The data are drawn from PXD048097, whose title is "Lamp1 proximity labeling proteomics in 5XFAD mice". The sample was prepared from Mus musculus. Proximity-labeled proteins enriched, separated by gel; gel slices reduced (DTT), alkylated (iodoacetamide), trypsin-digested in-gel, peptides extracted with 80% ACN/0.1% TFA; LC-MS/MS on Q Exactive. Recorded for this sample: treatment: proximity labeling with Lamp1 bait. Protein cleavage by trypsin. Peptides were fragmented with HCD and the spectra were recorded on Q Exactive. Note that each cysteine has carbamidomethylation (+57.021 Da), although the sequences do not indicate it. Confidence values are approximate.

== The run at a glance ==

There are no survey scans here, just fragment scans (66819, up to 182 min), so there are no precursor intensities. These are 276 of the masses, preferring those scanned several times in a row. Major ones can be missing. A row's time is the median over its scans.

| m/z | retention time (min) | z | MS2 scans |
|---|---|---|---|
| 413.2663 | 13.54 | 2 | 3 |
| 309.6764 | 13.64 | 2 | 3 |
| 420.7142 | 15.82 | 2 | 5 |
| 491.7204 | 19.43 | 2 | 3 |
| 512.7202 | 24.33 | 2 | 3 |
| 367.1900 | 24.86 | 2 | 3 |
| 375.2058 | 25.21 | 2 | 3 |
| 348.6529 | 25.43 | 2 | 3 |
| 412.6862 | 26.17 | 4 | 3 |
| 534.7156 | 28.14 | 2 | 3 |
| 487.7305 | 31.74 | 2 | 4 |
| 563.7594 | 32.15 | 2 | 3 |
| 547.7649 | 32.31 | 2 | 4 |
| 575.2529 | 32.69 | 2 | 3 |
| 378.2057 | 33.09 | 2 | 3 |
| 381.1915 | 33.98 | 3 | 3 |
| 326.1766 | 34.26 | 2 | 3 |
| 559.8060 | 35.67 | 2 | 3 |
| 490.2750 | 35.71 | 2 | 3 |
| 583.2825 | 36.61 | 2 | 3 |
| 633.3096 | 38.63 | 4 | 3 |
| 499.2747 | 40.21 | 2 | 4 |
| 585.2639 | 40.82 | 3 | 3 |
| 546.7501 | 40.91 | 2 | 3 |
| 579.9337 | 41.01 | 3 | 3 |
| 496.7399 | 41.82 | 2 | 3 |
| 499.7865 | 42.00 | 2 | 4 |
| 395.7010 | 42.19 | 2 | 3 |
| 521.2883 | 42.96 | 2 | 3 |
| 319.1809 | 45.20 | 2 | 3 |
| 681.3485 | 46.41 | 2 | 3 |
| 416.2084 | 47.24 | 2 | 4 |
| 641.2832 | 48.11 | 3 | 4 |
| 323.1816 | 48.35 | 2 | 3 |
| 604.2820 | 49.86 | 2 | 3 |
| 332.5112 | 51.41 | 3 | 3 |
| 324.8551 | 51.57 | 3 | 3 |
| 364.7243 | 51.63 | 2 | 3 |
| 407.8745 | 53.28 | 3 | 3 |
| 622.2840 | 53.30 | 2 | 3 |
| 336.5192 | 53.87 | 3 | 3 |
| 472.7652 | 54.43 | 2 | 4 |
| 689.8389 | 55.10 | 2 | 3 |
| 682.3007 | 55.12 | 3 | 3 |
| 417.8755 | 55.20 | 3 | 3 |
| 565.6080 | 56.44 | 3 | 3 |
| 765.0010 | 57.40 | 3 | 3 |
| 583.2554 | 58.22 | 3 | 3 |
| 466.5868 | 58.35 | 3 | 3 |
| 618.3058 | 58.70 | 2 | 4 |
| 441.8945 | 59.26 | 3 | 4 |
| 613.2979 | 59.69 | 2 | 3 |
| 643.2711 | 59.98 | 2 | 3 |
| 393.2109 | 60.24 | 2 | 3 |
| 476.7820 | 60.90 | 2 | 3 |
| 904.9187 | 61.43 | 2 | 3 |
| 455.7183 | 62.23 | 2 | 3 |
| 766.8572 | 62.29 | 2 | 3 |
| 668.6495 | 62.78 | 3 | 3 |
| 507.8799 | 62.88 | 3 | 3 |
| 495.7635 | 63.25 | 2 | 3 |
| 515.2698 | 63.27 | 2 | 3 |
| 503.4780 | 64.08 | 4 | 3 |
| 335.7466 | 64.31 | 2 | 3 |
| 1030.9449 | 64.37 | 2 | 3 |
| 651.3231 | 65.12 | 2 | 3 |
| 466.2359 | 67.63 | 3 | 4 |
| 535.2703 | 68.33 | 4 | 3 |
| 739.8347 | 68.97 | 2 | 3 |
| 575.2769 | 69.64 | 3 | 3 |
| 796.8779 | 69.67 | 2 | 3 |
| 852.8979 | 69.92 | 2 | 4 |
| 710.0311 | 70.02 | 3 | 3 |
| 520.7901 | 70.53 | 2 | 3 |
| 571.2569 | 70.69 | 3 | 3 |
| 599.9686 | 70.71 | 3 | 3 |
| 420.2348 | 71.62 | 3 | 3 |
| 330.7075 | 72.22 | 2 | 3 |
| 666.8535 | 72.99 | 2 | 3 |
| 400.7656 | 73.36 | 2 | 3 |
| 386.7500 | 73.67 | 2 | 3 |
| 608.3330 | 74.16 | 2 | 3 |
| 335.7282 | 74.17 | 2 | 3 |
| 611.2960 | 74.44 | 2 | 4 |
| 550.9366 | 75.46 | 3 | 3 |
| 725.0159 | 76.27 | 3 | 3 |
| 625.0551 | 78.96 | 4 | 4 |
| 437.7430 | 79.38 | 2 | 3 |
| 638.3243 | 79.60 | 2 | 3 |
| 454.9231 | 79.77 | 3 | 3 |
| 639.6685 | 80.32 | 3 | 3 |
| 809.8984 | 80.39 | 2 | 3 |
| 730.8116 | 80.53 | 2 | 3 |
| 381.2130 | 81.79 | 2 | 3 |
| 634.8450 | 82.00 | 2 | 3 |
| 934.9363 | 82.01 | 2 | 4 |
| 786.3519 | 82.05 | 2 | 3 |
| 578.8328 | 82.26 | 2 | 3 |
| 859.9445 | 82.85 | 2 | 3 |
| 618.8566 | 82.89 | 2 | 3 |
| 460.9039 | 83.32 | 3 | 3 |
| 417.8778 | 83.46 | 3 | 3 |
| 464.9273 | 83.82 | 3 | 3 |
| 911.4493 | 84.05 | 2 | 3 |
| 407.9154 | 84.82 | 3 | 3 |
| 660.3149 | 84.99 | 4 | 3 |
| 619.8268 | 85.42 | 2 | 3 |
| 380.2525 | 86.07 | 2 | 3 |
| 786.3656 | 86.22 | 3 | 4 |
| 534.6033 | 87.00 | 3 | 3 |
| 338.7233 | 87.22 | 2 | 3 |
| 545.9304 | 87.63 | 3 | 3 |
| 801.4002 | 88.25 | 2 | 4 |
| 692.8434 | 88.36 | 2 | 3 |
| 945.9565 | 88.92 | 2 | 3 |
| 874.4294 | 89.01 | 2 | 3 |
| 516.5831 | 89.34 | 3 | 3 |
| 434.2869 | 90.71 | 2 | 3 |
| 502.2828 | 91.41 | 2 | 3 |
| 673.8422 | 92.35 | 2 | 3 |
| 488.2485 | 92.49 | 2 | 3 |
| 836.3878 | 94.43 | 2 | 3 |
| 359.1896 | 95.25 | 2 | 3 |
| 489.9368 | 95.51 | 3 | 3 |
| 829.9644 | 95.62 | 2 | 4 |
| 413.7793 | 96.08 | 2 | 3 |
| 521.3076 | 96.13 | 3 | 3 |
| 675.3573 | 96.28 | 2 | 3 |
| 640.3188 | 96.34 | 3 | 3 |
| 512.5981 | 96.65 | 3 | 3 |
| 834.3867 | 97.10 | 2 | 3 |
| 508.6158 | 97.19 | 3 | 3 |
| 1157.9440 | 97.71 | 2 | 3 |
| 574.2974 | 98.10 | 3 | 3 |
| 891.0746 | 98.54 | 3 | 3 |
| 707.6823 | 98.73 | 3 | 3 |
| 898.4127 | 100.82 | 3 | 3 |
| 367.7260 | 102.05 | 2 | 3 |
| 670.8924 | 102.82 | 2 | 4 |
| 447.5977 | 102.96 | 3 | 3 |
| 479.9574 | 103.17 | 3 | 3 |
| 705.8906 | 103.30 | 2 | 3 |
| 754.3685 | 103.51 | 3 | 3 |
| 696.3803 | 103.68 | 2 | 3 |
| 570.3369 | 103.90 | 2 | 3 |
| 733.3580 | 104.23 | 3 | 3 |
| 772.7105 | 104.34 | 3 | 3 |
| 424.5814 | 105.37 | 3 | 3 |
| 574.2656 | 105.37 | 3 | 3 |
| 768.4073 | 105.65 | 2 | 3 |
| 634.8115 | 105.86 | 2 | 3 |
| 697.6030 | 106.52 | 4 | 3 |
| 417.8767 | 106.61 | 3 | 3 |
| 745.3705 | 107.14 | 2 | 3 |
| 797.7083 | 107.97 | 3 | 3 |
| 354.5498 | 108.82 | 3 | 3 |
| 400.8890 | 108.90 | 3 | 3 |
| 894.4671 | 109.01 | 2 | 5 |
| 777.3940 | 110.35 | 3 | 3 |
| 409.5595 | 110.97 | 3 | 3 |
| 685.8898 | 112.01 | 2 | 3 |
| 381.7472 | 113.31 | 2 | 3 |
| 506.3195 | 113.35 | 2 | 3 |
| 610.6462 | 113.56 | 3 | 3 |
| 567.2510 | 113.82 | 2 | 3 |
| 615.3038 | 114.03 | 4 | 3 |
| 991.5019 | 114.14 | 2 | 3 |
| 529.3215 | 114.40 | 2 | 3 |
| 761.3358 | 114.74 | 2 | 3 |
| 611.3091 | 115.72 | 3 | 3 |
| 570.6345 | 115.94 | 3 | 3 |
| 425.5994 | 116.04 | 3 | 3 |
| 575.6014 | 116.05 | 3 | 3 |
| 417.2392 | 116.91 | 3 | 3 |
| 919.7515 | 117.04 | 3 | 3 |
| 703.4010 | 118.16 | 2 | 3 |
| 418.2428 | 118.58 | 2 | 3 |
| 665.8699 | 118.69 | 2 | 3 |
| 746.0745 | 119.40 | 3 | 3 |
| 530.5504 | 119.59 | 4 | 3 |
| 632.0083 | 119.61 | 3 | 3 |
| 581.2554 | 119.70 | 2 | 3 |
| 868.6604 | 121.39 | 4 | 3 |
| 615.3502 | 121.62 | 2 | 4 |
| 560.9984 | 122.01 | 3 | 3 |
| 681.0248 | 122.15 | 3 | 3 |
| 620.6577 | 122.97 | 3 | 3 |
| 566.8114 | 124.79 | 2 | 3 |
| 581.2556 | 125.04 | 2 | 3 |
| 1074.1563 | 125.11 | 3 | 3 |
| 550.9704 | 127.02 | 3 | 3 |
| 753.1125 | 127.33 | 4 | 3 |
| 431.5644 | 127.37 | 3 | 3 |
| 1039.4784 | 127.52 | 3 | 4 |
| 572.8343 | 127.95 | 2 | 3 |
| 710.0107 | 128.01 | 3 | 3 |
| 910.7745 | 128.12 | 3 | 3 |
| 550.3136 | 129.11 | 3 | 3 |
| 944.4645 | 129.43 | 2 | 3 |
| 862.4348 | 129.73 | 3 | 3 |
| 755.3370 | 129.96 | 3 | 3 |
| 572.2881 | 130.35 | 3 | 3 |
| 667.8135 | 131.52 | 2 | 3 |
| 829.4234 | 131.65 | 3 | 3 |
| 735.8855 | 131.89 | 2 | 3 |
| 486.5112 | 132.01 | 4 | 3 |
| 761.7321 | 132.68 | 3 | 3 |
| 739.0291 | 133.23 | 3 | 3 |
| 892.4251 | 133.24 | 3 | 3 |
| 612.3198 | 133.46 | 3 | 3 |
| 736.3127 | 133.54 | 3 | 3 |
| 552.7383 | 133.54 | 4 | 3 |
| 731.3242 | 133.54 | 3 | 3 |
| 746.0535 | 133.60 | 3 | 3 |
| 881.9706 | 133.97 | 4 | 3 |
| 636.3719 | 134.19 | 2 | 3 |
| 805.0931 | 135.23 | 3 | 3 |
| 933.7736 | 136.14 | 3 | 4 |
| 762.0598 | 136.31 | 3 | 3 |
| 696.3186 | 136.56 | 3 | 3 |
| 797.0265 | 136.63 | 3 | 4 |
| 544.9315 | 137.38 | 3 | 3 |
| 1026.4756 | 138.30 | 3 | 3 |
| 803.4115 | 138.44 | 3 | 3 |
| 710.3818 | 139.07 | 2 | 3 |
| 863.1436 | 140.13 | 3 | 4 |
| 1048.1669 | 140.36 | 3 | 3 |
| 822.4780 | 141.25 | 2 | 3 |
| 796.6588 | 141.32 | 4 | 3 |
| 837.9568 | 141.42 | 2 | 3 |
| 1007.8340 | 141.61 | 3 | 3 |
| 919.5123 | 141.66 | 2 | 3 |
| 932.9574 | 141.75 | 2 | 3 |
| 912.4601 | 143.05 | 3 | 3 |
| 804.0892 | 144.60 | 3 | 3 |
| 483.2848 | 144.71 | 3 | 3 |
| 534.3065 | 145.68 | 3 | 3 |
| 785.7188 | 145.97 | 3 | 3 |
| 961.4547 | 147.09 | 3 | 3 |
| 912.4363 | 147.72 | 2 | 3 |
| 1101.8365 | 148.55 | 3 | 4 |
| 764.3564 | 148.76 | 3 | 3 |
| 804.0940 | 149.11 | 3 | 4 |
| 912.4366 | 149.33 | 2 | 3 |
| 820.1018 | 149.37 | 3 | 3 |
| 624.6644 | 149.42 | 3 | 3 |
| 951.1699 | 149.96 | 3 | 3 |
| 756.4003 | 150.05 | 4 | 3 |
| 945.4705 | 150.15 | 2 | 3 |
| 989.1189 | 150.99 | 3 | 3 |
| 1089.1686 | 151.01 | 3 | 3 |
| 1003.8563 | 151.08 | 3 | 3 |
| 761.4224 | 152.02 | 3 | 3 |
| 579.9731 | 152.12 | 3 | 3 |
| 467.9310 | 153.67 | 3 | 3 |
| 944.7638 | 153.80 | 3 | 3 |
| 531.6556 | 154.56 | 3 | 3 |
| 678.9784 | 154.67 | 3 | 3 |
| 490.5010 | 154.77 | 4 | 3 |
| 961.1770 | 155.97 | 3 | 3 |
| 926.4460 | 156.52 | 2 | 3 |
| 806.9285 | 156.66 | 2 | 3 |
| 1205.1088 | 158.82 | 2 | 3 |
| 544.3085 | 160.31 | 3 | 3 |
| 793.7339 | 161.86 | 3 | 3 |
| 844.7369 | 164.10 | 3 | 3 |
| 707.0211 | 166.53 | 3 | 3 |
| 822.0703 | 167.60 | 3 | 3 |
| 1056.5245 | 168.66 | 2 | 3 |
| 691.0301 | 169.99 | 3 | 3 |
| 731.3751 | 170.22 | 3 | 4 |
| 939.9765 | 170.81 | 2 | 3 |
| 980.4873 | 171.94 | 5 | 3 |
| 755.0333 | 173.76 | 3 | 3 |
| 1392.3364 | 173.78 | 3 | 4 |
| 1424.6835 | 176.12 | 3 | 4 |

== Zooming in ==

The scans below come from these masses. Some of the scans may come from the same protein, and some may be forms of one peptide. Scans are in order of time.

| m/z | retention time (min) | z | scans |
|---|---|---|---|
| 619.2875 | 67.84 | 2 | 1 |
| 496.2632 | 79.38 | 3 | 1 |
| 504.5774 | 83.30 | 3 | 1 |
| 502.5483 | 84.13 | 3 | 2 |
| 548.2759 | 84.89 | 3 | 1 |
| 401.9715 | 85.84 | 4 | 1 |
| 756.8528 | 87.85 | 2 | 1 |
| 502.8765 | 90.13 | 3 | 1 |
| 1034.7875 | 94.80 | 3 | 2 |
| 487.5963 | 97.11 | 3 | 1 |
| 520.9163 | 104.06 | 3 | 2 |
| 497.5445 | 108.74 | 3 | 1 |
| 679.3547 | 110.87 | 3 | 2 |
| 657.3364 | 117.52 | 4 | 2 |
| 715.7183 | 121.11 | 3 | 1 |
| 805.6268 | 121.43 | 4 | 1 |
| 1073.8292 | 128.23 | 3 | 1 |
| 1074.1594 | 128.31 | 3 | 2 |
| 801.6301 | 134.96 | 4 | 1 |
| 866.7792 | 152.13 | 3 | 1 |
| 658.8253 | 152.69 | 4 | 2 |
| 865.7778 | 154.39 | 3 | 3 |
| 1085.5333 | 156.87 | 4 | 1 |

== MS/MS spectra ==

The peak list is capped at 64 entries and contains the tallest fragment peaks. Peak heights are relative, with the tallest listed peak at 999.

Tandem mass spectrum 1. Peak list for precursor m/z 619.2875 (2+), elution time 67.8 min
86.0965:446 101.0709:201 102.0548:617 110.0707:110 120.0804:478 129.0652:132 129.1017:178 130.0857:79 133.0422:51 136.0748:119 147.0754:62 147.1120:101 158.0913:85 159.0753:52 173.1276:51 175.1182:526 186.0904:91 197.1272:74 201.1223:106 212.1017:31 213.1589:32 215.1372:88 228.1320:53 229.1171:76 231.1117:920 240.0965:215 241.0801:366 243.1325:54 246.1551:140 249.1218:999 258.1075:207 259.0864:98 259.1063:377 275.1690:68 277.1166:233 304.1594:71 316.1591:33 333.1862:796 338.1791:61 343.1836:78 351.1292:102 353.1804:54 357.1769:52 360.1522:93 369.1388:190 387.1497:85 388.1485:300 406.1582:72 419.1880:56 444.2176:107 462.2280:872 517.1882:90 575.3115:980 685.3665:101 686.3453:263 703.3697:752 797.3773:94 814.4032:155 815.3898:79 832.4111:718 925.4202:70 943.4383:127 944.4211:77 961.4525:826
Matches:
1) EFQ[Deamidated]EQLESAR, 0.99
Source protein: Methylcrotonoyl-CoA carboxylase subunit alpha, mitochondrial (Mccc1, Q99MR8)
Labelled peaks: y1 = 175.1182; y2 = 246.1551; y3 = 333.1862; y4 = 462.2280; y5 = 575.3115; y6 = 703.3697; y7 = 832.4111; y8 = 961.4525; b2 = 277.1166; b3 = 406.1582; y1-NH3 = 158.0913; y3-NH3 = 316.1591; y4-H2O = 444.2176; y6-NH3 = 686.3453; y6-H2O 2+ = 343.1836; y7-H2O = 814.4032; y7-NH3 = 815.3898; y8-H2O = 943.4383; y8-NH3 = 944.4211; b2-H2O = 259.1063; b3-H2O = 388.1485; b4-H2O = 517.1882; a1 = 102.0548; a2 = 249.1218; SA internal = 159.0753; LE-CO internal = 215.1372; EQ-H2O internal = 240.0965; LE internal = 243.1325; EQ internal = 258.1075; Q[Deamidated]EQ-H2O internal = 369.1388; Q[Deamidated]EQ internal = 387.1497; imm. L/I = 86.0965; imm. Q = 101.0709; imm. F = 120.0804

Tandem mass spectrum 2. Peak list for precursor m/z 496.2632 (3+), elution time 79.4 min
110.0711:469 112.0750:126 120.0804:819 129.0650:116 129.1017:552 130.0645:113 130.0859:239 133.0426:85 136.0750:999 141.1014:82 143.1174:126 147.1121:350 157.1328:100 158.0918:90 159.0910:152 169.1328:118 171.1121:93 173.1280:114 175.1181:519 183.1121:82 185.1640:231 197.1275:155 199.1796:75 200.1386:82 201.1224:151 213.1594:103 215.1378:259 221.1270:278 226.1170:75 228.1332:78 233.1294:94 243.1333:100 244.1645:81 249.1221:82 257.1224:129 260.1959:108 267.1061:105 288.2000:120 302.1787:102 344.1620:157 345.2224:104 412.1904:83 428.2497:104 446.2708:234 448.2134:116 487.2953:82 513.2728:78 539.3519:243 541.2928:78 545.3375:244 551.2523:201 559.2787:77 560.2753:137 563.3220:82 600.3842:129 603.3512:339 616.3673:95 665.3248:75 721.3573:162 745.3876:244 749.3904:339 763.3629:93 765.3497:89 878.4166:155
Matches:
1) EHAGK[Formyl]IGYPVM[Oxidation]IK, 0.85
Source protein: Methylcrotonoyl-CoA carboxylase subunit alpha, mitochondrial (Mccc1, Q99MR8)
Labelled peaks: y1 = 147.1121; y2 = 260.1959; y5 = 603.3512; y5 2+ = 302.1787; b2 = 267.1061; b5 = 551.2523; b7 = 721.3573; y1-H2O = 129.1017; y1-NH3 = 130.0859; y5-CH4SO = 539.3519; y6-NH3 = 749.3904; PVM[Oxidation] internal = 344.1620; imm. H = 110.0711; imm. Y = 136.0750

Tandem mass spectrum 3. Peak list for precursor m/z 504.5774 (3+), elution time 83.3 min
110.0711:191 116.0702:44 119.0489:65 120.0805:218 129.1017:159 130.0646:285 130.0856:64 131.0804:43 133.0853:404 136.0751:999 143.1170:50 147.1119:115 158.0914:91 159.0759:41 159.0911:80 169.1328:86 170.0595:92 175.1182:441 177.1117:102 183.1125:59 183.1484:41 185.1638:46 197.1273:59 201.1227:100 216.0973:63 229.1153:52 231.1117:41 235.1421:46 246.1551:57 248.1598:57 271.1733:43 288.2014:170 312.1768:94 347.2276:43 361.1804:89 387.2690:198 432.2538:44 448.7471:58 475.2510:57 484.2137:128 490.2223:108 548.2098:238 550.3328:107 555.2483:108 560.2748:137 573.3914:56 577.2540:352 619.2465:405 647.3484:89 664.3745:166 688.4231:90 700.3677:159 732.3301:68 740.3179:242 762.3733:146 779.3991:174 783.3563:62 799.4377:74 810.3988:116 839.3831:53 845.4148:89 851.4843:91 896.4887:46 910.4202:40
Matches:
1) MGVQSVAVYSEADR, 0.99
Source protein: Methylcrotonoyl-CoA carboxylase subunit alpha, mitochondrial (Mccc1, Q99MR8)
Labelled peaks: y1 = 175.1182; y3 = 361.1804; y4 = 490.2223; y5 = 577.2540; y6 = 740.3179; y7 = 839.3831; y8 = 910.4202; y1-NH3 = 158.0914; imm. Y = 136.0751
Another precursor seems to contribute: RM[Oxidation]EDALDNYVIR (3+, m/z 504.25): y2 = 288.2014; y3 = 387.2690; b4 = 548.2098; y4 = 550.3328; b5 = 619.2465; y5 = 664.3745; b6 = 732.3301; y6 = 779.3991

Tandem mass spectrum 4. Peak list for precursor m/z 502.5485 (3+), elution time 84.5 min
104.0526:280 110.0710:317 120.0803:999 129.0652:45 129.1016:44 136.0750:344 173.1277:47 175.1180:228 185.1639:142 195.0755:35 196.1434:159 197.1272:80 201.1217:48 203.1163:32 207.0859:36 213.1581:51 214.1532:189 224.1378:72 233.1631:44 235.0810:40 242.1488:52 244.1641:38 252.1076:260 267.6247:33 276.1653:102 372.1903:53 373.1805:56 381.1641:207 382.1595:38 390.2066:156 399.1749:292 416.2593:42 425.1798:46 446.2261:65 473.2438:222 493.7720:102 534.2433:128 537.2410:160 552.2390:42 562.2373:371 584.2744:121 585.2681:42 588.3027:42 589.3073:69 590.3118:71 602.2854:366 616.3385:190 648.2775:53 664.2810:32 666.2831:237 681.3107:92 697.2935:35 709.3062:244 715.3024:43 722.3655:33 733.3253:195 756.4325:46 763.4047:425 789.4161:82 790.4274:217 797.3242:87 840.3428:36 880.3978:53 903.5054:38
Matches:
1) HNFYFMEM[Oxidation]NTR, 0.99
Source protein: Methylcrotonoyl-CoA carboxylase subunit alpha, mitochondrial (Mccc1, Q99MR8)
Labelled peaks: y1 = 175.1180; y2 = 276.1653; y3 = 390.2066; y4 = 537.2410; y5 = 666.2831; y6 = 797.3242; b2 = 252.1076; b3 = 399.1749; b4 = 562.2373; b5 = 709.3062; b6 = 840.3428; y3-NH3 = 373.1805; y4-CH4SO = 473.2438; y5-CH4SO = 602.2854; y5-H2O = 648.2775; y6-CH4SO = 733.3253; y7-CH4SO = 880.3978; b2-NH3 = 235.0810; b3-H2O = 381.1641; a4 = 534.2433; a5 = 681.3107; NFY internal = 425.1798; imm. M = 104.0526; imm. H = 110.0710; imm. F = 120.0803; imm. Y = 136.0750

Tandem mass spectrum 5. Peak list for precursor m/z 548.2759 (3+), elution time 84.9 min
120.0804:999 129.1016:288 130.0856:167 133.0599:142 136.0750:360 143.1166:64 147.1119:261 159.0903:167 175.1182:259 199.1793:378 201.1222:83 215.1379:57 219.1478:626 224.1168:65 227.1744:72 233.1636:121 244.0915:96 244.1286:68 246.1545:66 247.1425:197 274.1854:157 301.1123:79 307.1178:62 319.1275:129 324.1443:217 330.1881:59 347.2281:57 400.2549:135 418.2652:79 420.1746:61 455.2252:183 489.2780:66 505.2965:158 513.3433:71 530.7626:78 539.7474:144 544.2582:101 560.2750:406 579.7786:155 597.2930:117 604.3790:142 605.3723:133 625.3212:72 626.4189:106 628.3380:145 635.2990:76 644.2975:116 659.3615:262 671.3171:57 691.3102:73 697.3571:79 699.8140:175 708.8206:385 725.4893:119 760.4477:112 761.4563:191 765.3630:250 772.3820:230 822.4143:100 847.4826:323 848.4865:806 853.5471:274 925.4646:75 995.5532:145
Matches:
1) IIEEAPAPGINPEVR with a calcium ion in place of two protons (+37.947 Da) (unlocalised), 0.90
Source protein: Methylcrotonoyl-CoA carboxylase subunit alpha, mitochondrial (Mccc1, Q99MR8)
Labelled peaks: y1 = 175.1182; y2 = 274.1854; y6 = 765.3630; y10 2+ = 544.2582; y11 2+ = 579.7786; y12 2+ = 644.2975; y13 2+ = 708.8206; b2 = 227.1744; y12-H2O 2+ = 635.2990; y13-H2O 2+ = 699.8140; a2 = 199.1793

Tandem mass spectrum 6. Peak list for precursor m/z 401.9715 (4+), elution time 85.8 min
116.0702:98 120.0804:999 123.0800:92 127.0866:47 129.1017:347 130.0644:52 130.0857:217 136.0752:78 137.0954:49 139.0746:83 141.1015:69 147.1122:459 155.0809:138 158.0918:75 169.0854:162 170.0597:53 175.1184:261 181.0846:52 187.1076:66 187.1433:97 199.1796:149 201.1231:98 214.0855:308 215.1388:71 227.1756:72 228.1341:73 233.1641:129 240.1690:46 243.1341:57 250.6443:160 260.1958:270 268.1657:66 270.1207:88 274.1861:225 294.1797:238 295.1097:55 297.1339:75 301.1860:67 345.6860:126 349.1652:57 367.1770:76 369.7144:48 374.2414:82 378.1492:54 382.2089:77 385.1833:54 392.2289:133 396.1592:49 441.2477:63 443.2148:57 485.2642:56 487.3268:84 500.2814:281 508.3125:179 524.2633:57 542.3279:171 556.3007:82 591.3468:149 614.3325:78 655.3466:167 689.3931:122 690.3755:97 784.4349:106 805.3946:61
Relative to scan 5, this peptide measures about 37.95 Da lighter. Recurring here: that scan's b2, y1 and y2.
Matches:
1) IIEEAPAPGINPEVR, 0.99
Source protein: Methylcrotonoyl-CoA carboxylase subunit alpha, mitochondrial (Mccc1, Q99MR8)
Labelled peaks: y1 = 175.1184; y2 = 274.1861; y4 = 500.2814; y4 2+ = 250.6443; y5 = 614.3325; y7 = 784.4349; y8 2+ = 441.2477; b2 = 227.1756; b4 = 485.2642; b5 = 556.3007; y1-NH3 = 158.0918; a2 = 199.1796

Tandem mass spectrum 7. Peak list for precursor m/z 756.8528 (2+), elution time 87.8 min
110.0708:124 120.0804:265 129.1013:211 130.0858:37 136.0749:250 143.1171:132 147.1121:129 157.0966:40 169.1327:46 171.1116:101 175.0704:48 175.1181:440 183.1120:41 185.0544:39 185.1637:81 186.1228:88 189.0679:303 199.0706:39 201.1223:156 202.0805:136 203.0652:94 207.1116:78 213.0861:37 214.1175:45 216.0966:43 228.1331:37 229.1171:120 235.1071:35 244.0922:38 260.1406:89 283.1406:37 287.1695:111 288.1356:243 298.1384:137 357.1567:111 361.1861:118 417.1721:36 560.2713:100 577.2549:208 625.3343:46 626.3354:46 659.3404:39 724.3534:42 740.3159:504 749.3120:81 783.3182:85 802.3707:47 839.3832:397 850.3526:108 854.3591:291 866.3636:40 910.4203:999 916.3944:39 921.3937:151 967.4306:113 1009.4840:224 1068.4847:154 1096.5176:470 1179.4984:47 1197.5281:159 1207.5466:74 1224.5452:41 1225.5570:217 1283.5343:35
Compared with scan 3, the neutral mass is about 0.98 Da heavier. Shared peaks include that scan's y1, y5, y6, y7 and y8.
Matches:
1) MGVQ[Deamidated]SVAVYSEADR, 0.99
Source protein: Methylcrotonoyl-CoA carboxylase subunit alpha, mitochondrial (Mccc1, Q99MR8)
Labelled peaks: y1 = 175.1181; y5 = 577.2549; y6 = 740.3159; y7 = 839.3832; y8 = 910.4203; y9 = 1009.4840; y10 = 1096.5176; y11 = 1225.5570; b2 = 189.0679; b3 = 288.1356; b4 = 417.1721; y11-H2O = 1207.5466; a3 = 260.1406; GV-CO internal = 129.1013; VA-CO internal = 143.1171; GV internal = 157.0966; VA internal = 171.1116; VQ[Deamidated]-CO internal = 201.1223; VQ[Deamidated] internal = 229.1171; imm. Y = 136.0749

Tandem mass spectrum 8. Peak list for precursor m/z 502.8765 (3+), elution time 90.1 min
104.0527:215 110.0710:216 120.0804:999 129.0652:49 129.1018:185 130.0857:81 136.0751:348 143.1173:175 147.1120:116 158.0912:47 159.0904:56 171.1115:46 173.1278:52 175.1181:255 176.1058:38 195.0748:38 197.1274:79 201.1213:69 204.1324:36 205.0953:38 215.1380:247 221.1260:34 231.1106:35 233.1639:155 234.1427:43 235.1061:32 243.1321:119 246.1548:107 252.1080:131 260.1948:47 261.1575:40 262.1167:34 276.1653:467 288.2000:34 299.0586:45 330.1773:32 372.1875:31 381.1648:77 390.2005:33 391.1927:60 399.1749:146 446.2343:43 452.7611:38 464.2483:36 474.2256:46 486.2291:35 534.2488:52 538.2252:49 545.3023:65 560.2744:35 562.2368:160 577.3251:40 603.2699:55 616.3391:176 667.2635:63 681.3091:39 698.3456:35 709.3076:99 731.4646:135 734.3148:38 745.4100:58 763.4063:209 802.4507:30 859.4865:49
Against scan 4, the neutral mass is about 0.98 Da heavier. Shared peaks include that scan's b2, b3, b4, b5, y1 and y2. Shifted by that mass: that scan's y3 to 391.1927, y4 to 538.2252, y5 to 667.2635.
Matches:
1) HNFYFMEM[Oxidation]N[Deamidated]TR, 0.99
Source protein: Methylcrotonoyl-CoA carboxylase subunit alpha, mitochondrial (Mccc1, Q99MR8)
Labelled peaks: y1 = 175.1181; y2 = 276.1653; y3 = 391.1927; y4 = 538.2252; y5 = 667.2635; b2 = 252.1080; b3 = 399.1749; b4 = 562.2368; b5 = 709.3076; y1-NH3 = 158.0912; y4-CH4SO = 474.2256; y5-CH4SO = 603.2699; y6-CH4SO = 734.3148; b3-H2O = 381.1648; a5 = 681.3091; NF internal = 262.1167; imm. M = 104.0527; imm. H = 110.0710; imm. F = 120.0804; imm. Y = 136.0751

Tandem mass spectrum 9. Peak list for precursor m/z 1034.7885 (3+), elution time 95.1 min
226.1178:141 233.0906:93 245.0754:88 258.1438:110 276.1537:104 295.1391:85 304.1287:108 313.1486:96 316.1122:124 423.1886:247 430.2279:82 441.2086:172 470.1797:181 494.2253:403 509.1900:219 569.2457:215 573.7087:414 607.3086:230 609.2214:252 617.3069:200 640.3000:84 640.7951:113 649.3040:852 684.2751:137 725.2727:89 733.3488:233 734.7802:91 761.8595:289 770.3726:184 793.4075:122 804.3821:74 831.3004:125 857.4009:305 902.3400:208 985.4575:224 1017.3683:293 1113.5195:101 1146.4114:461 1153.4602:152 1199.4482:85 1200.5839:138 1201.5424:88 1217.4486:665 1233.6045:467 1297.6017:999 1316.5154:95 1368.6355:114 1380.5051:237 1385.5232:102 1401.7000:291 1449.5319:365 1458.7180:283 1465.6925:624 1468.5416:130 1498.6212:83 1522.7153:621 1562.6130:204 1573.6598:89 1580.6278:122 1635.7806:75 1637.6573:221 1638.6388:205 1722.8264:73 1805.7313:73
Matches:
1) NSMHVDM[Oxidation]ADEAYSIGPAPSQQSYLAM[Oxidation]EK, 0.99
Source protein: Methylcrotonoyl-CoA carboxylase subunit alpha, mitochondrial (Mccc1, Q99MR8)
Labelled peaks: y2 = 276.1537; y3 = 423.1886; y4 = 494.2253; y5 = 607.3086; y6 = 770.3726; y7 = 857.4009; y8 = 985.4575; y9 = 1113.5195; y11 = 1297.6017; y11 2+ = 649.3040; y12 = 1368.6355; y13 = 1465.6925; y13 2+ = 733.3488; y14 = 1522.7153; y14 2+ = 761.8595; y15 = 1635.7806; y16 = 1722.8264; b4 = 470.1797; b5 = 569.2457; b6 = 684.2751; b7 = 831.3004; b8 = 902.3400; b9 = 1017.3683; b9 2+ = 509.1900; b10 = 1146.4114; b10 2+ = 573.7087; b11 = 1217.4486; b11 2+ = 609.2214; b12 = 1380.5051; b14 = 1580.6278; b15 = 1637.6573; b17 = 1805.7313; y2-H2O = 258.1438; y4-CH4SO = 430.2279; y7-CH4SO = 793.4075; y11-CH4SO = 1233.6045; y11-CH4SO 2+ = 617.3069; y11-H2O 2+ = 640.3000; y11-NH3 2+ = 640.7951; y13-CH4SO = 1401.7000; y14-CH4SO = 1458.7180; b11-H2O = 1199.4482; b12-CH4SO = 1316.5154; b13-H2O = 1449.5319; b13-H2O 2+ = 725.2727; b14-H2O = 1562.6130; GPA internal = 226.1178; DE internal = 245.0754; PSQ-H2O internal = 295.1391; PSQ internal = 313.1486; ADE internal = 316.1122; PSQQ internal = 441.2086

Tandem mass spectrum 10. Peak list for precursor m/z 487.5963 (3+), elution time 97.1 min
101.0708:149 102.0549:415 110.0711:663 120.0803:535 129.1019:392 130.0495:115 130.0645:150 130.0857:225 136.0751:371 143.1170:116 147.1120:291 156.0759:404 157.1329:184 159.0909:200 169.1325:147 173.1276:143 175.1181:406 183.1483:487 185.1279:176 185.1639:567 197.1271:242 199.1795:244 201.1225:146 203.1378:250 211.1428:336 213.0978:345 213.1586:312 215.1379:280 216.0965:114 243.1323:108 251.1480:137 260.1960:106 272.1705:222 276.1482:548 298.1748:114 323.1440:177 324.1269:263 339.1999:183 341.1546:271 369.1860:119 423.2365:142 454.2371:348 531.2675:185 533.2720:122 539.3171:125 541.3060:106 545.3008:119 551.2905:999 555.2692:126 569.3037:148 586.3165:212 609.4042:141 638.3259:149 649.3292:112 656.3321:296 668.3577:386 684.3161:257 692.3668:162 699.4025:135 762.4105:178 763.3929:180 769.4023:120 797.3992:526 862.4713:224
Matches:
1) IPLSQEEIPLQGH, 0.99
Source protein: Methylcrotonoyl-CoA carboxylase subunit alpha, mitochondrial (Mccc1, Q99MR8)
Labelled peaks: y1 = 156.0759; y2 = 213.0978; y3 = 341.1546; y4 = 454.2371; y5 = 551.2905; y5 2+ = 276.1482; b2 = 211.1428; b5 = 539.3171; b6 = 668.3577; b7 = 797.3992; y3-H2O = 323.1440; y3-NH3 = 324.1269; a2 = 183.1483; a7 = 769.4023; PLS internal = 298.1748; PLQ internal = 339.1999; PLSQEE internal = 684.3161; imm. Q = 101.0708; imm. E = 102.0549; imm. H = 110.0711

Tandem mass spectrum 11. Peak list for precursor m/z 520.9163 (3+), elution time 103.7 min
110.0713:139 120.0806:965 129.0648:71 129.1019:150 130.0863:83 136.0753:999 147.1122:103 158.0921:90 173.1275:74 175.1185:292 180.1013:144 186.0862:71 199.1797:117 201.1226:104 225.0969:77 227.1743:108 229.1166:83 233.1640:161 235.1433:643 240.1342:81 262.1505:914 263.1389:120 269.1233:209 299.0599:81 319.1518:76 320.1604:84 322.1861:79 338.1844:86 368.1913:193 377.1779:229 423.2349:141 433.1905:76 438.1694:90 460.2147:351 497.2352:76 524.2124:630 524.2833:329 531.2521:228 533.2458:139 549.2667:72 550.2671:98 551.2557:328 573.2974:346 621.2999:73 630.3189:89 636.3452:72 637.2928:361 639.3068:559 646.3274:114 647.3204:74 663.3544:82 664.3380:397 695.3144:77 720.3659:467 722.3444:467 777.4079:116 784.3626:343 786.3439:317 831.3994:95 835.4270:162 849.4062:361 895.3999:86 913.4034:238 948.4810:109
Matches:
1) YVGAGTVEFIM[Oxidation]DSR, 0.99
Source protein: Methylcrotonoyl-CoA carboxylase subunit alpha, mitochondrial (Mccc1, Q99MR8)
Labelled peaks: y1 = 175.1185; y2 = 262.1505; y3 = 377.1779; y4 = 524.2124; y5 = 637.2928; y5 2+ = 319.1518; y6 = 784.3626; y7 = 913.4034; y11 2+ = 621.2999; b2 = 263.1389; b3 = 320.1604; b6 = 549.2667; y1-NH3 = 158.0921; y4-CH4SO = 460.2147; y5-CH4SO = 573.2974; y6-CH4SO = 720.3659; y7-CH4SO = 849.4062; y7-H2O = 895.3999; y8-CH4SO = 948.4810; b6-H2O = 531.2521; b7-H2O = 630.3189; a2 = 235.1433; GA internal = 129.0648; TV-CO internal = 173.1275; GAG internal = 186.0862; TV internal = 201.1226; VE internal = 229.1166; imm. F = 120.0806; imm. Y = 136.0753

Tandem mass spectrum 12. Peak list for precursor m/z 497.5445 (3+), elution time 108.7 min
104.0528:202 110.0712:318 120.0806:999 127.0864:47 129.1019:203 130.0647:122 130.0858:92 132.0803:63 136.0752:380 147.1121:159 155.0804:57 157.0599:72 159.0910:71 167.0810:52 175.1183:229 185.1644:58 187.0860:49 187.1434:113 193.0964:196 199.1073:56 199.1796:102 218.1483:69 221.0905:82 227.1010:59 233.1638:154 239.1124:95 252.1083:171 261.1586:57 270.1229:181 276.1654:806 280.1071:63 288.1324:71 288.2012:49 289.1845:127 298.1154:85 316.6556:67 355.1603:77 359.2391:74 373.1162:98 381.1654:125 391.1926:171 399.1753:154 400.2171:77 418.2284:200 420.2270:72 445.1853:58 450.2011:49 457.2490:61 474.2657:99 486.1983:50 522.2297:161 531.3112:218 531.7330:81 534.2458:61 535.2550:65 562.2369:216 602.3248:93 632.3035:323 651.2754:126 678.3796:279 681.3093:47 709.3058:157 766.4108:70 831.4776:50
Compared with scan 8, this peptide measures about 16.00 Da lighter. Shared peaks include that scan's b2, b3, b4, b5, y1, y2 and y3. Shifted by that mass: scan 8's y4 to 522.2297, y5 to 651.2754.
Matches:
1) HNFYFMEMN[Deamidated]TR, 0.99
Source protein: Methylcrotonoyl-CoA carboxylase subunit alpha, mitochondrial (Mccc1, Q99MR8)
Labelled peaks: y1 = 175.1183; y2 = 276.1654; y3 = 391.1926; y4 = 522.2297; y5 = 651.2754; b2 = 252.1083; b3 = 399.1753; b4 = 562.2369; b5 = 709.3058; b5 2+ = 355.1603; b3-H2O = 381.1654; a4 = 534.2458; a5 = 681.3093; imm. M = 104.0528; imm. H = 110.0712; imm. F = 120.0806; imm. Y = 136.0752

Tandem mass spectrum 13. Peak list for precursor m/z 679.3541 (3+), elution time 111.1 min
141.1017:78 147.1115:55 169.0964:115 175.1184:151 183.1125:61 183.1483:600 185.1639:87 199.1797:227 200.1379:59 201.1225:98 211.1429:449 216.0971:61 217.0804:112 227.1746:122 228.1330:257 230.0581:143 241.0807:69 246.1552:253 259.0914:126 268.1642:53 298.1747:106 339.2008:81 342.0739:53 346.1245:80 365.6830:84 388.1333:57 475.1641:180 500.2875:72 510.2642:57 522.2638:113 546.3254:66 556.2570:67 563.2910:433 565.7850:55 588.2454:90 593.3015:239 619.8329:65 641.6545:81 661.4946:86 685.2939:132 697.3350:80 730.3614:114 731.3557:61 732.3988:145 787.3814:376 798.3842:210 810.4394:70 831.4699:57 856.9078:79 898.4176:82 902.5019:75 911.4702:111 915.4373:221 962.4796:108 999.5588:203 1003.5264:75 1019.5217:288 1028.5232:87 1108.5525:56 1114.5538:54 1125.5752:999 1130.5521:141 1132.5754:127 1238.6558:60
Matches:
1) IPLSQ[Deamidated]EEIPLQGHAFEAR, 0.95
Source protein: Methylcrotonoyl-CoA carboxylase subunit alpha, mitochondrial (Mccc1, Q99MR8)
Labelled peaks: y1 = 175.1184; y2 = 246.1552; y4 = 522.2638; y5 = 593.3015; y6 = 730.3614; y6 2+ = 365.6830; y7 = 787.3814; y8 = 915.4373; y9 = 1028.5232; y10 = 1125.5752; y10 2+ = 563.2910; y11 = 1238.6558; y11 2+ = 619.8329; y15 2+ = 856.9078; y17 3+ = 641.6545; b2 = 211.1429; b7 = 798.3842; b8 = 911.4702; y8-NH3 = 898.4176; y10-NH3 = 1108.5525; a2 = 183.1483; LS-H2O internal = 183.1125; LS internal = 201.1225; SQ[Deamidated] internal = 217.0804; Q[Deamidated]E-H2O internal = 241.0807; Q[Deamidated]E internal = 259.0914; PLS internal = 298.1747; PLQ internal = 339.2008; SQ[Deamidated]E internal = 346.1245; Q[Deamidated]EE internal = 388.1333; SQ[Deamidated]EE internal = 475.1641; PLSQ[Deamidated]E internal = 556.2570

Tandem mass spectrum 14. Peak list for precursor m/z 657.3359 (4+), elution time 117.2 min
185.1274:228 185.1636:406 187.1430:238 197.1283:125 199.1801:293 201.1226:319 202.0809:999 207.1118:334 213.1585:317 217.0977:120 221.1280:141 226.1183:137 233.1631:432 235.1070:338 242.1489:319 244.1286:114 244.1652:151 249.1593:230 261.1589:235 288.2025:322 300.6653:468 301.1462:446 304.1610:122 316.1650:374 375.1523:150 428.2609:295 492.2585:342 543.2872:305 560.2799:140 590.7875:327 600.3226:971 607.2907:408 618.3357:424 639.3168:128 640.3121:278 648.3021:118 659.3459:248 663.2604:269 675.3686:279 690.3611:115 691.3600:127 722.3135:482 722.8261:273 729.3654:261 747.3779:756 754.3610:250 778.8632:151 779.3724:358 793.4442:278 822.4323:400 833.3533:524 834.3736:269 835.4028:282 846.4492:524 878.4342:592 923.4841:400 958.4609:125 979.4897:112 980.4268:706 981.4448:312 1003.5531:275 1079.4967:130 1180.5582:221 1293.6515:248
Matches:
1) LQVEHPVTEM[Oxidation]ITGTDLVEW[Oxidation]QLR, 0.35
Source protein: Methylcrotonoyl-CoA carboxylase subunit alpha, mitochondrial (Mccc1, Q99MR8), if the peptide is right
Labelled peaks: y2 = 288.2025; y4 = 618.3357; y5 = 747.3779; y6 = 846.4492; b2 = 242.1489; b5 2+ = 304.1610; b10 = 1180.5582; b10 2+ = 590.7875; b11 = 1293.6515; y4-H2O = 600.3226; y5-H2O = 729.3654

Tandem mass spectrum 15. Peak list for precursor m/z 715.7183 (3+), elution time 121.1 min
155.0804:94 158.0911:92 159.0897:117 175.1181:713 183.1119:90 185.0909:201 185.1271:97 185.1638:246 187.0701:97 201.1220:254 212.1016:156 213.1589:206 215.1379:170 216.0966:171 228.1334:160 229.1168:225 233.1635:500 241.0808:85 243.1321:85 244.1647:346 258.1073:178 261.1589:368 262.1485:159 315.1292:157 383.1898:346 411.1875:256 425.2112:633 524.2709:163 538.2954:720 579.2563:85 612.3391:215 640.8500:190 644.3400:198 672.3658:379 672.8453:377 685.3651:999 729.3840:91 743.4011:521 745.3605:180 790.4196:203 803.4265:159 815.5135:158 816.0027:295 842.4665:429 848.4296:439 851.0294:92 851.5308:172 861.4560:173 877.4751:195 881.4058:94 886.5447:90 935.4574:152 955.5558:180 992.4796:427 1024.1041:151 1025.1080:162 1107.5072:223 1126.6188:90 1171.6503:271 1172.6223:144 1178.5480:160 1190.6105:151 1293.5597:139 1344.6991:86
Matches:
1) QEGIIFIGPPSSAIRDM[Oxidation]GIK, 0.90
Source protein: Methylcrotonoyl-CoA carboxylase subunit alpha, mitochondrial (Mccc1, Q99MR8)
Labelled peaks: y11 = 1190.6105; y12 2+ = 644.3400; y13 = 1344.6991; y13 2+ = 672.8453; y14 2+ = 729.3840; b2 = 258.1073; b3 = 315.1292; y11-CH4SO = 1126.6188; y11-H2O = 1172.6223; y12-CH4SO 2+ = 612.3391; y13-CH4SO 2+ = 640.8500; b2-NH3 = 241.0808; b4-NH3 = 411.1875; b5-NH3 = 524.2709

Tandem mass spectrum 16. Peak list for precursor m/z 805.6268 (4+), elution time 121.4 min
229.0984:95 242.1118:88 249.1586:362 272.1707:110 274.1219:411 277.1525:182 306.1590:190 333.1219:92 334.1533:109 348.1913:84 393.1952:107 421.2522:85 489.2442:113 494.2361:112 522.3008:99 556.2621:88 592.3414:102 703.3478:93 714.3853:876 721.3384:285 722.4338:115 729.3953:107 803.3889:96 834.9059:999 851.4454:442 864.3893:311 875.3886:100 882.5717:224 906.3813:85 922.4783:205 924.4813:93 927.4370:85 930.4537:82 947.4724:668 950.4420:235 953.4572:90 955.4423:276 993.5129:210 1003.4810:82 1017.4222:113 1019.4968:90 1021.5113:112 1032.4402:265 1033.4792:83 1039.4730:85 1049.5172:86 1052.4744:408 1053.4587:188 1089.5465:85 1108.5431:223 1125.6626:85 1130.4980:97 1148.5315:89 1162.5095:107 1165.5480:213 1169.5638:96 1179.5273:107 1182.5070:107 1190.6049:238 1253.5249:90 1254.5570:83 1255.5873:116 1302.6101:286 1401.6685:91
Matches:
1) IYAEDPDNNFM[Oxidation]PGAGPLVHLSTPSADMSTR, 0.90
Source protein: Methylcrotonoyl-CoA carboxylase subunit alpha, mitochondrial (Mccc1, Q99MR8)
Labelled peaks: y4 = 494.2361; y8 = 864.3893; y10 = 1052.4744; y11 = 1165.5480; y12 = 1302.6101; y13 = 1401.6685; y16 2+ = 834.9059; y19 2+ = 947.4724; b2 = 277.1525; b3 = 348.1913; b9 = 1032.4402; y11-NH3 = 1148.5315; b22-H2O 2+ = 1169.5638; a2 = 249.1586

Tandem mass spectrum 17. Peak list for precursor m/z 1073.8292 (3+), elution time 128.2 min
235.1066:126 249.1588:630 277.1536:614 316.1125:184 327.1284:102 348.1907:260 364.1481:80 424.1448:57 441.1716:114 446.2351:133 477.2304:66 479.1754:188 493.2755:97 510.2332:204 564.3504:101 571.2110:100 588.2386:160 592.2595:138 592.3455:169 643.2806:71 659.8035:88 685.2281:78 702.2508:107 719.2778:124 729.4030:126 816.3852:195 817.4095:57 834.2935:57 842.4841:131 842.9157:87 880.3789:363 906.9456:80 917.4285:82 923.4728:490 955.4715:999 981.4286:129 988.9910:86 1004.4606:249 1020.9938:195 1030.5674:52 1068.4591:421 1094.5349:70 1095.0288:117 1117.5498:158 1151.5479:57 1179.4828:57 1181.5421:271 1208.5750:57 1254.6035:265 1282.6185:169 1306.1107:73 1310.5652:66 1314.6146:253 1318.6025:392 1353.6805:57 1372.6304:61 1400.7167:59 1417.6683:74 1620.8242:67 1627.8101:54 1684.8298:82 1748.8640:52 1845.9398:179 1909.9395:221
Matches:
1) IYAEDPDNNFMPGAGPLVHLSTPSADM[Oxidation]STR, 0.99
Source protein: Methylcrotonoyl-CoA carboxylase subunit alpha, mitochondrial (Mccc1, Q99MR8)
Labelled peaks: y4 = 510.2332; y8 = 880.3789; y9 = 981.4286; y10 = 1068.4591; y11 = 1181.5421; y12 = 1318.6025; y12 2+ = 659.8035; y13 = 1417.6683; y15 = 1627.8101; y16 = 1684.8298; y16 2+ = 842.9157; y18 2+ = 906.9456; y19 = 1909.9395; y19 2+ = 955.4715; y20 2+ = 1020.9938; y21 2+ = 1094.5349; y22 2+ = 1151.5479; y23 2+ = 1208.5750; y25 2+ = 1314.6146; b2 = 277.1536; b3 = 348.1907; b4 = 477.2304; b5 = 592.2595; b10 = 1179.4828; y4-CH4SO = 446.2351; y8-CH4SO = 816.3852; y9-CH4SO = 917.4285; y10-CH4SO = 1004.4606; y11-CH4SO = 1117.5498; y12-CH4SO = 1254.6035; y13-CH4SO = 1353.6805; y16-CH4SO = 1620.8242; y19-CH4SO = 1845.9398; y19-CH4SO 2+ = 923.4728; y20-CH4SO 2+ = 988.9910; a2 = 249.1588; YA internal = 235.1066; AED internal = 316.1125; PDN internal = 327.1284; YAE internal = 364.1481; PDNN internal = 441.1716; YAED internal = 479.1754; PGAGPL internal = 493.2755; PDNNF internal = 588.2386; PDNNFM internal = 719.2778; y21 2+ isotope = 1095.0288

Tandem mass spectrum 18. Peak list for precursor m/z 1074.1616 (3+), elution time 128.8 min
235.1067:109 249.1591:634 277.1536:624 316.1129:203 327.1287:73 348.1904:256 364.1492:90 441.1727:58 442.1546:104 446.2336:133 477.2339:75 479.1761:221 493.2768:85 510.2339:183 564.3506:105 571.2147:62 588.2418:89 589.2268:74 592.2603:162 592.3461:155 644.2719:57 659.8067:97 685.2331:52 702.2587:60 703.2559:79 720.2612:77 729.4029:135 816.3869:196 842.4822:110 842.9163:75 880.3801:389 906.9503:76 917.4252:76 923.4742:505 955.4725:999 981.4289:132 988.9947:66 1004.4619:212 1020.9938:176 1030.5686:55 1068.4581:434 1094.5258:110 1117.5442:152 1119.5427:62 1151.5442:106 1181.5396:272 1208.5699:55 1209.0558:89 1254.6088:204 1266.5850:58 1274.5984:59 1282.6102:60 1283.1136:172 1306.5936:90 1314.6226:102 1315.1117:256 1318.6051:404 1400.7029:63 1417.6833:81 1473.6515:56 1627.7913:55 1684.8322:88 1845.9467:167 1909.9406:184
Matches:
1) IYAEDPDNNFMPGAGPLVHLSTPSADM[Oxidation]STR via the M+1 peak, 0.55
2) IYAEDPDN[Deamidated]NFMPGAGPLVHLSTPSADM[Oxidation]STR, 0.25
Either deamidation, or the instrument picked a heavier isotope.
Source protein: Methylcrotonoyl-CoA carboxylase subunit alpha, mitochondrial (Mccc1, Q99MR8)
Labelled peaks, assuming the first: y4 = 510.2339; y8 = 880.3801; y9 = 981.4289; y10 = 1068.4581; y11 = 1181.5396; y12 = 1318.6051; y12 2+ = 659.8067; y13 = 1417.6833; y15 = 1627.7913; y16 = 1684.8322; y16 2+ = 842.9163; y18 2+ = 906.9503; y19 = 1909.9406; y19 2+ = 955.4725; y20 2+ = 1020.9938; y21 2+ = 1094.5258; y22 2+ = 1151.5442; y23 2+ = 1208.5699; y25 2+ = 1314.6226; b2 = 277.1536; b3 = 348.1904; b4 = 477.2339; b5 = 592.2603; y4-CH4SO = 446.2336; y8-CH4SO = 816.3869; y9-CH4SO = 917.4252; y10-CH4SO = 1004.4619; y11-CH4SO = 1117.5442; y12-CH4SO = 1254.6088; y19-CH4SO = 1845.9467; y19-CH4SO 2+ = 923.4742; y20-CH4SO 2+ = 988.9947; y22-CH4SO 2+ = 1119.5427; y25-CH4SO 2+ = 1282.6102; a2 = 249.1591; YA internal = 235.1067; AED internal = 316.1129; PDN internal = 327.1287; YAE internal = 364.1492; PDNN internal = 441.1727; DPDN internal = 442.1546; YAED internal = 479.1761; PGAGPL internal = 493.2768; PDNNF internal = 588.2418; y25-CH4SO 2+ isotope = 1283.1136

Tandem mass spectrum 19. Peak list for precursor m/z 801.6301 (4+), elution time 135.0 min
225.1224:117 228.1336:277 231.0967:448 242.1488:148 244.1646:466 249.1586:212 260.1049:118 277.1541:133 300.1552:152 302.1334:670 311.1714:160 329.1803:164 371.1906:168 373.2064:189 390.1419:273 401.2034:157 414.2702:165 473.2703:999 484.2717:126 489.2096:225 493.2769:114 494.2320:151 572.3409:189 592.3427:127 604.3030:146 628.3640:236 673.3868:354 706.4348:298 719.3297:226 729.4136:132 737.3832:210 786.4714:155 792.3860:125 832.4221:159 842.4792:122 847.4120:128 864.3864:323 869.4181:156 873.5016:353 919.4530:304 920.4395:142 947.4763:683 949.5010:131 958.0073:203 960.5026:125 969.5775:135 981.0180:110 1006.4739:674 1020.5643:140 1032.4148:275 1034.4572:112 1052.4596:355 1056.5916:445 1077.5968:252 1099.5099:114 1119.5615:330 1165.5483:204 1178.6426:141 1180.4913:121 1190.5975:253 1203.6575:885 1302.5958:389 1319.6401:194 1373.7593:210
Against scan 17, the neutral mass is about 15.97 Da lighter. Recurring here: scan 17's b2. Shifted by that mass, divided by the ion's charge: scan 17's y8 to 864.3864, y11 to 1165.5483, y19 2+ to 947.4763.
Matches:
1) IYAEDPDNNFMPGAGPLVHLSTPSADMSTR, 0.90
Source protein: Methylcrotonoyl-CoA carboxylase subunit alpha, mitochondrial (Mccc1, Q99MR8)
Labelled peaks: y4 = 494.2320; y8 = 864.3864; y10 = 1052.4596; y11 = 1165.5483; y12 = 1302.5958; y19 2+ = 947.4763; b2 = 277.1541; b9 = 1032.4148; y10-H2O = 1034.4572; a2 = 249.1586
Another precursor seems to contribute: TEAVFSEEALIGIPK (2+, m/z 802.43): b2 = 231.0967; y2 = 244.1646; b3 = 302.1334; b4 = 401.2034; y4 = 414.2702; y10 = 1056.5916; y11 = 1203.6575; y13 = 1373.7593

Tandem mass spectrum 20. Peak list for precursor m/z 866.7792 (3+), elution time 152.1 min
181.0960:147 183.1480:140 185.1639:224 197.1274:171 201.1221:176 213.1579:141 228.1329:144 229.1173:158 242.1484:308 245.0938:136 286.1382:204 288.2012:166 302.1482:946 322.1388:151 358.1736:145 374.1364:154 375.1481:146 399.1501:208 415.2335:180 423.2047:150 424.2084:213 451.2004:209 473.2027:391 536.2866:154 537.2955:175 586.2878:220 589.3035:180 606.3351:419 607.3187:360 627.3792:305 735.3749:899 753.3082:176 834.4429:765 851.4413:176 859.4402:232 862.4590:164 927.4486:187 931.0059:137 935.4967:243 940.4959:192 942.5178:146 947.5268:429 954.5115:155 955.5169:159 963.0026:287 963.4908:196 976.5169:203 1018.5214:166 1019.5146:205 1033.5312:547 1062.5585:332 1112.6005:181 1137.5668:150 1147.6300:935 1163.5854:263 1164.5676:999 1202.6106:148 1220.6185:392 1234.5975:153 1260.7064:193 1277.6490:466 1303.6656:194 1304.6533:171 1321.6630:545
Matches:
1) LQVEHPVTEMITGTDLVEW[Trp->Kynurenin]QLR, 0.85
Source protein: Methylcrotonoyl-CoA carboxylase subunit alpha, mitochondrial (Mccc1, Q99MR8)
Labelled peaks: y2 = 288.2012; y4 = 606.3351; y5 = 735.3749; y6 = 834.4429; y7 = 947.5268; y8 = 1062.5585; y10 = 1220.6185; y11 = 1321.6630; b2 = 242.1484; b5 = 607.3187; b9 = 1033.5312; b10 = 1164.5676; b11 = 1277.6490; y10-H2O = 1202.6106; y11-H2O = 1303.6656; y11-NH3 = 1304.6533; y21-NH3 2+ = 1234.5975; b5-H2O = 589.3035; LV-CO internal = 185.1639; PV internal = 197.1274; VT internal = 201.1221; LV internal = 213.1579; QV internal = 228.1329; VE internal = 229.1173; TGTD internal = 375.1481

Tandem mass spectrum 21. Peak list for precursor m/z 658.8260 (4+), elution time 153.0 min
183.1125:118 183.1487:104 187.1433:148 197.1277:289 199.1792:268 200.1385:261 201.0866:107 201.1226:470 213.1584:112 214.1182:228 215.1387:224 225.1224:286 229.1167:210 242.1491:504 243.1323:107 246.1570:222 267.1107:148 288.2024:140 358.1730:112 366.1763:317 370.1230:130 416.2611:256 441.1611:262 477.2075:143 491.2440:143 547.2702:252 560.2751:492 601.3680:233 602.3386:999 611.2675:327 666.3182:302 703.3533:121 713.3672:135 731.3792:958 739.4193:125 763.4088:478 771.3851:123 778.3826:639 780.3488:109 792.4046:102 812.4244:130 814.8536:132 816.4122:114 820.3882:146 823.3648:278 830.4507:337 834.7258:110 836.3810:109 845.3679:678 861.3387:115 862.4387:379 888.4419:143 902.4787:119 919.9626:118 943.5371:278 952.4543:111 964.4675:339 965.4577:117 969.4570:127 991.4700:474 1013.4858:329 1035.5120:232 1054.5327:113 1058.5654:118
Matches:
1) LQVEHPVTEMITGTDLVEWQLR plus a potassium ion in place of a proton (+37.956 Da), site not determined, 0.40
Source protein: Methylcrotonoyl-CoA carboxylase subunit alpha, mitochondrial (Mccc1, Q99MR8), if the peptide is right
Labelled peaks: y2 = 288.2024; y3 = 416.2611; y4 = 602.3386; y5 = 731.3792; y6 = 830.4507; y7 = 943.5371; y8 = 1058.5654; y17 2+ = 1013.4858; b2 = 242.1491; y5-H2O = 713.3672; b2-NH3 = 225.1224; b15-H2O 2+ = 836.3810; VEH internal = 366.1763

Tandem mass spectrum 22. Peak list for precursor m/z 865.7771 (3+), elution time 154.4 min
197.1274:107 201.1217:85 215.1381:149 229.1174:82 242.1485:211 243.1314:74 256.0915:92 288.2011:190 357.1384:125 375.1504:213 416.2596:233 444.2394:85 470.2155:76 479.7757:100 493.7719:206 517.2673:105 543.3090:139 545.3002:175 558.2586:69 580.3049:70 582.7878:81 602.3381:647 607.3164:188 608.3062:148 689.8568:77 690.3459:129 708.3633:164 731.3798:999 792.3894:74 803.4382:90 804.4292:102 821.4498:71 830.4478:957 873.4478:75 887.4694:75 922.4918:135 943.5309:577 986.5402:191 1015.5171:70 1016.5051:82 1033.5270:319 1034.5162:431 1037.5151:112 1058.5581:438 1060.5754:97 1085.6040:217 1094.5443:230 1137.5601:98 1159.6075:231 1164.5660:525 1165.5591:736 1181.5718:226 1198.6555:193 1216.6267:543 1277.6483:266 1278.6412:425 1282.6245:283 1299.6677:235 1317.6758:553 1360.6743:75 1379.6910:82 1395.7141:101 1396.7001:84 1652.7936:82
Matches:
1) LQVEHPVTEMITGTDLVEWQLR via the M+1 peak, 0.90
Source protein: Methylcrotonoyl-CoA carboxylase subunit alpha, mitochondrial (Mccc1, Q99MR8)
Labelled peaks: y2 = 288.2011; y3 = 416.2596; y4 = 602.3381; y5 = 731.3798; y6 = 830.4478; y7 = 943.5309; y8 = 1058.5581; y9 = 1159.6075; y9 2+ = 580.3049; y10 = 1216.6267; y11 = 1317.6758; b2 = 242.1485; b5 = 607.3164; b7 = 803.4382; b9 = 1033.5270; b9 2+ = 517.2673; b10 = 1164.5660; b10 2+ = 582.7878; b11 = 1277.6483; b12 2+ = 689.8568; y11-H2O = 1299.6677; b9-H2O = 1015.5171; b9-NH3 = 1016.5051; b12-H2O = 1360.6743; PV internal = 197.1274; VT internal = 201.1217; IT internal = 215.1381; VE internal = 229.1174; TGTD internal = 375.1504; PVTEM internal = 558.2586; b10 isotope = 1165.5591; b11 isotope = 1278.6412

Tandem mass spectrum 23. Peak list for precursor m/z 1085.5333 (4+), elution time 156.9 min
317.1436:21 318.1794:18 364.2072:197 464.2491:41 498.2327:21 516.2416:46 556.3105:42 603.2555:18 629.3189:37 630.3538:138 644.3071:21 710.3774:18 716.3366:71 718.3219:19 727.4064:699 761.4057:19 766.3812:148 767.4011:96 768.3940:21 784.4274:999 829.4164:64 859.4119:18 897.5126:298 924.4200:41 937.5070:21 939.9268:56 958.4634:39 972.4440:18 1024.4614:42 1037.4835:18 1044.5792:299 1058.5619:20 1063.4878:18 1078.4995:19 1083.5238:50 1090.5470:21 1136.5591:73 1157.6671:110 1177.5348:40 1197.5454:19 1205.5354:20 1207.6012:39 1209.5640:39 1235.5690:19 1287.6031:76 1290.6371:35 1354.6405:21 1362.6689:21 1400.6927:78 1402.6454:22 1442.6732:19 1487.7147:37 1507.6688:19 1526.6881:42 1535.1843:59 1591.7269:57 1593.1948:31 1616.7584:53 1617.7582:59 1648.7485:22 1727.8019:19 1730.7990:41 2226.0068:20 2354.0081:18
Matches:
1) SSAAQAIHPGYGFLSENM[Oxidation]EFAELCKQEGIIFIGPPSSAIR, 0.90
Source protein: Methylcrotonoyl-CoA carboxylase subunit alpha, mitochondrial (Mccc1, Q99MR8)
Labelled peaks: y6 = 630.3538; y7 = 727.4064; y7 2+ = 364.2072; y8 = 784.4274; y9 = 897.5126; y10 = 1044.5792; y11 = 1157.6671; b4 = 317.1436; b6 = 516.2416; b7 = 629.3189; b8 = 766.3812; b11 = 1083.5238; b13 = 1287.6031; b13 2+ = 644.3071; b14 = 1400.6927; b15 = 1487.7147; b16 = 1616.7584; b17 = 1730.7990; b22 = 2354.0081; b28 2+ = 1535.1843; b29 2+ = 1591.7269; y7-NH3 = 710.3774; y8-NH3 = 767.4011; b6-H2O = 498.2327; b28-NH3 2+ = 1526.6881; GFL internal = 318.1794; b16 isotope = 1617.7582

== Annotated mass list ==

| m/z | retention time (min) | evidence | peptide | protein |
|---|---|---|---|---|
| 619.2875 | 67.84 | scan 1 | EFQ[Deamidated]EQLESAR | Mccc1 |
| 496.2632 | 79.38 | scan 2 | EHAGK[Formyl]IGYPVM[Oxidation]IK | Mccc1 |
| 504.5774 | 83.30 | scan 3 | MGVQSVAVYSEADR | Mccc1 |
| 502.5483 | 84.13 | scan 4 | HNFYFMEM[Oxidation]NTR | Mccc1 |
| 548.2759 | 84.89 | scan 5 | IIEEAPAPGINPEVR plus a calcium ion in place of two protons (+37.947 Da), site not determined | Mccc1 |
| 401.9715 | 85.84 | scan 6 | IIEEAPAPGINPEVR | Mccc1 |
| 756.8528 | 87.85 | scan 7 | MGVQ[Deamidated]SVAVYSEADR | Mccc1 |
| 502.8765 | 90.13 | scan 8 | HNFYFMEM[Oxidation]N[Deamidated]TR | Mccc1 |
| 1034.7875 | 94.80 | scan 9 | NSMHVDM[Oxidation]ADEAYSIGPAPSQQSYLAM[Oxidation]EK | Mccc1 |
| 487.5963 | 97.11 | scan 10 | IPLSQEEIPLQGH | Mccc1 |
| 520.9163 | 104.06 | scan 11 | YVGAGTVEFIM[Oxidation]DSR | Mccc1 |
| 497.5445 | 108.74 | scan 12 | HNFYFMEMN[Deamidated]TR | Mccc1 |
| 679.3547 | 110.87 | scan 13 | IPLSQ[Deamidated]EEIPLQGHAFEAR | Mccc1 |
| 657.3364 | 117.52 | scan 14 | LQVEHPVTEM[Oxidation]ITGTDLVEW[Oxidation]QLR (only a guess) | Mccc1, if the peptide is right |
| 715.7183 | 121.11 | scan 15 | QEGIIFIGPPSSAIRDM[Oxidation]GIK | Mccc1 |
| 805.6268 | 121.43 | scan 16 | IYAEDPDNNFM[Oxidation]PGAGPLVHLSTPSADMSTR | Mccc1 |
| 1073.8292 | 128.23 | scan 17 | IYAEDPDNNFMPGAGPLVHLSTPSADM[Oxidation]STR | Mccc1 |
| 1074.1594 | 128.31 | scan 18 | IYAEDPDNNFMPGAGPLVHLSTPSADM[Oxidation]STR via the M+1 peak (uncertain) | Mccc1 |
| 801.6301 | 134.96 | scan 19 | IYAEDPDNNFMPGAGPLVHLSTPSADMSTR | Mccc1 |
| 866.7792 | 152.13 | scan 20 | LQVEHPVTEMITGTDLVEW[Trp->Kynurenin]QLR | Mccc1 |
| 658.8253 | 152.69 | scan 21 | LQVEHPVTEMITGTDLVEWQLR + a potassium ion in place of a proton (+37.956 Da) (site open) (only a guess) | Mccc1, if the peptide is right |
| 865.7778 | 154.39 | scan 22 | LQVEHPVTEMITGTDLVEWQLR via the M+1 peak | Mccc1 |
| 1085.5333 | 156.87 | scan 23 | SSAAQAIHPGYGFLSENM[Oxidation]EFAELCKQEGIIFIGPPSSAIR | Mccc1 |

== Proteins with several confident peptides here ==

- Scans 1, 2, 3, 4, 5, 6, 7, 8, 9, 10, 11, 12, 13, 15, 16, 17, 18, 19, 20, 22 and 23: 13 peptides of Methylcrotonoyl-CoA carboxylase subunit alpha, mitochondrial (Mccc1, Q99MR8). These scans cover residues 67-108, 115-159, 189-201, 219-228, 281-295, 311-357 and 364-411 of its 717 residues. Scans 14 and 21 may belong here too.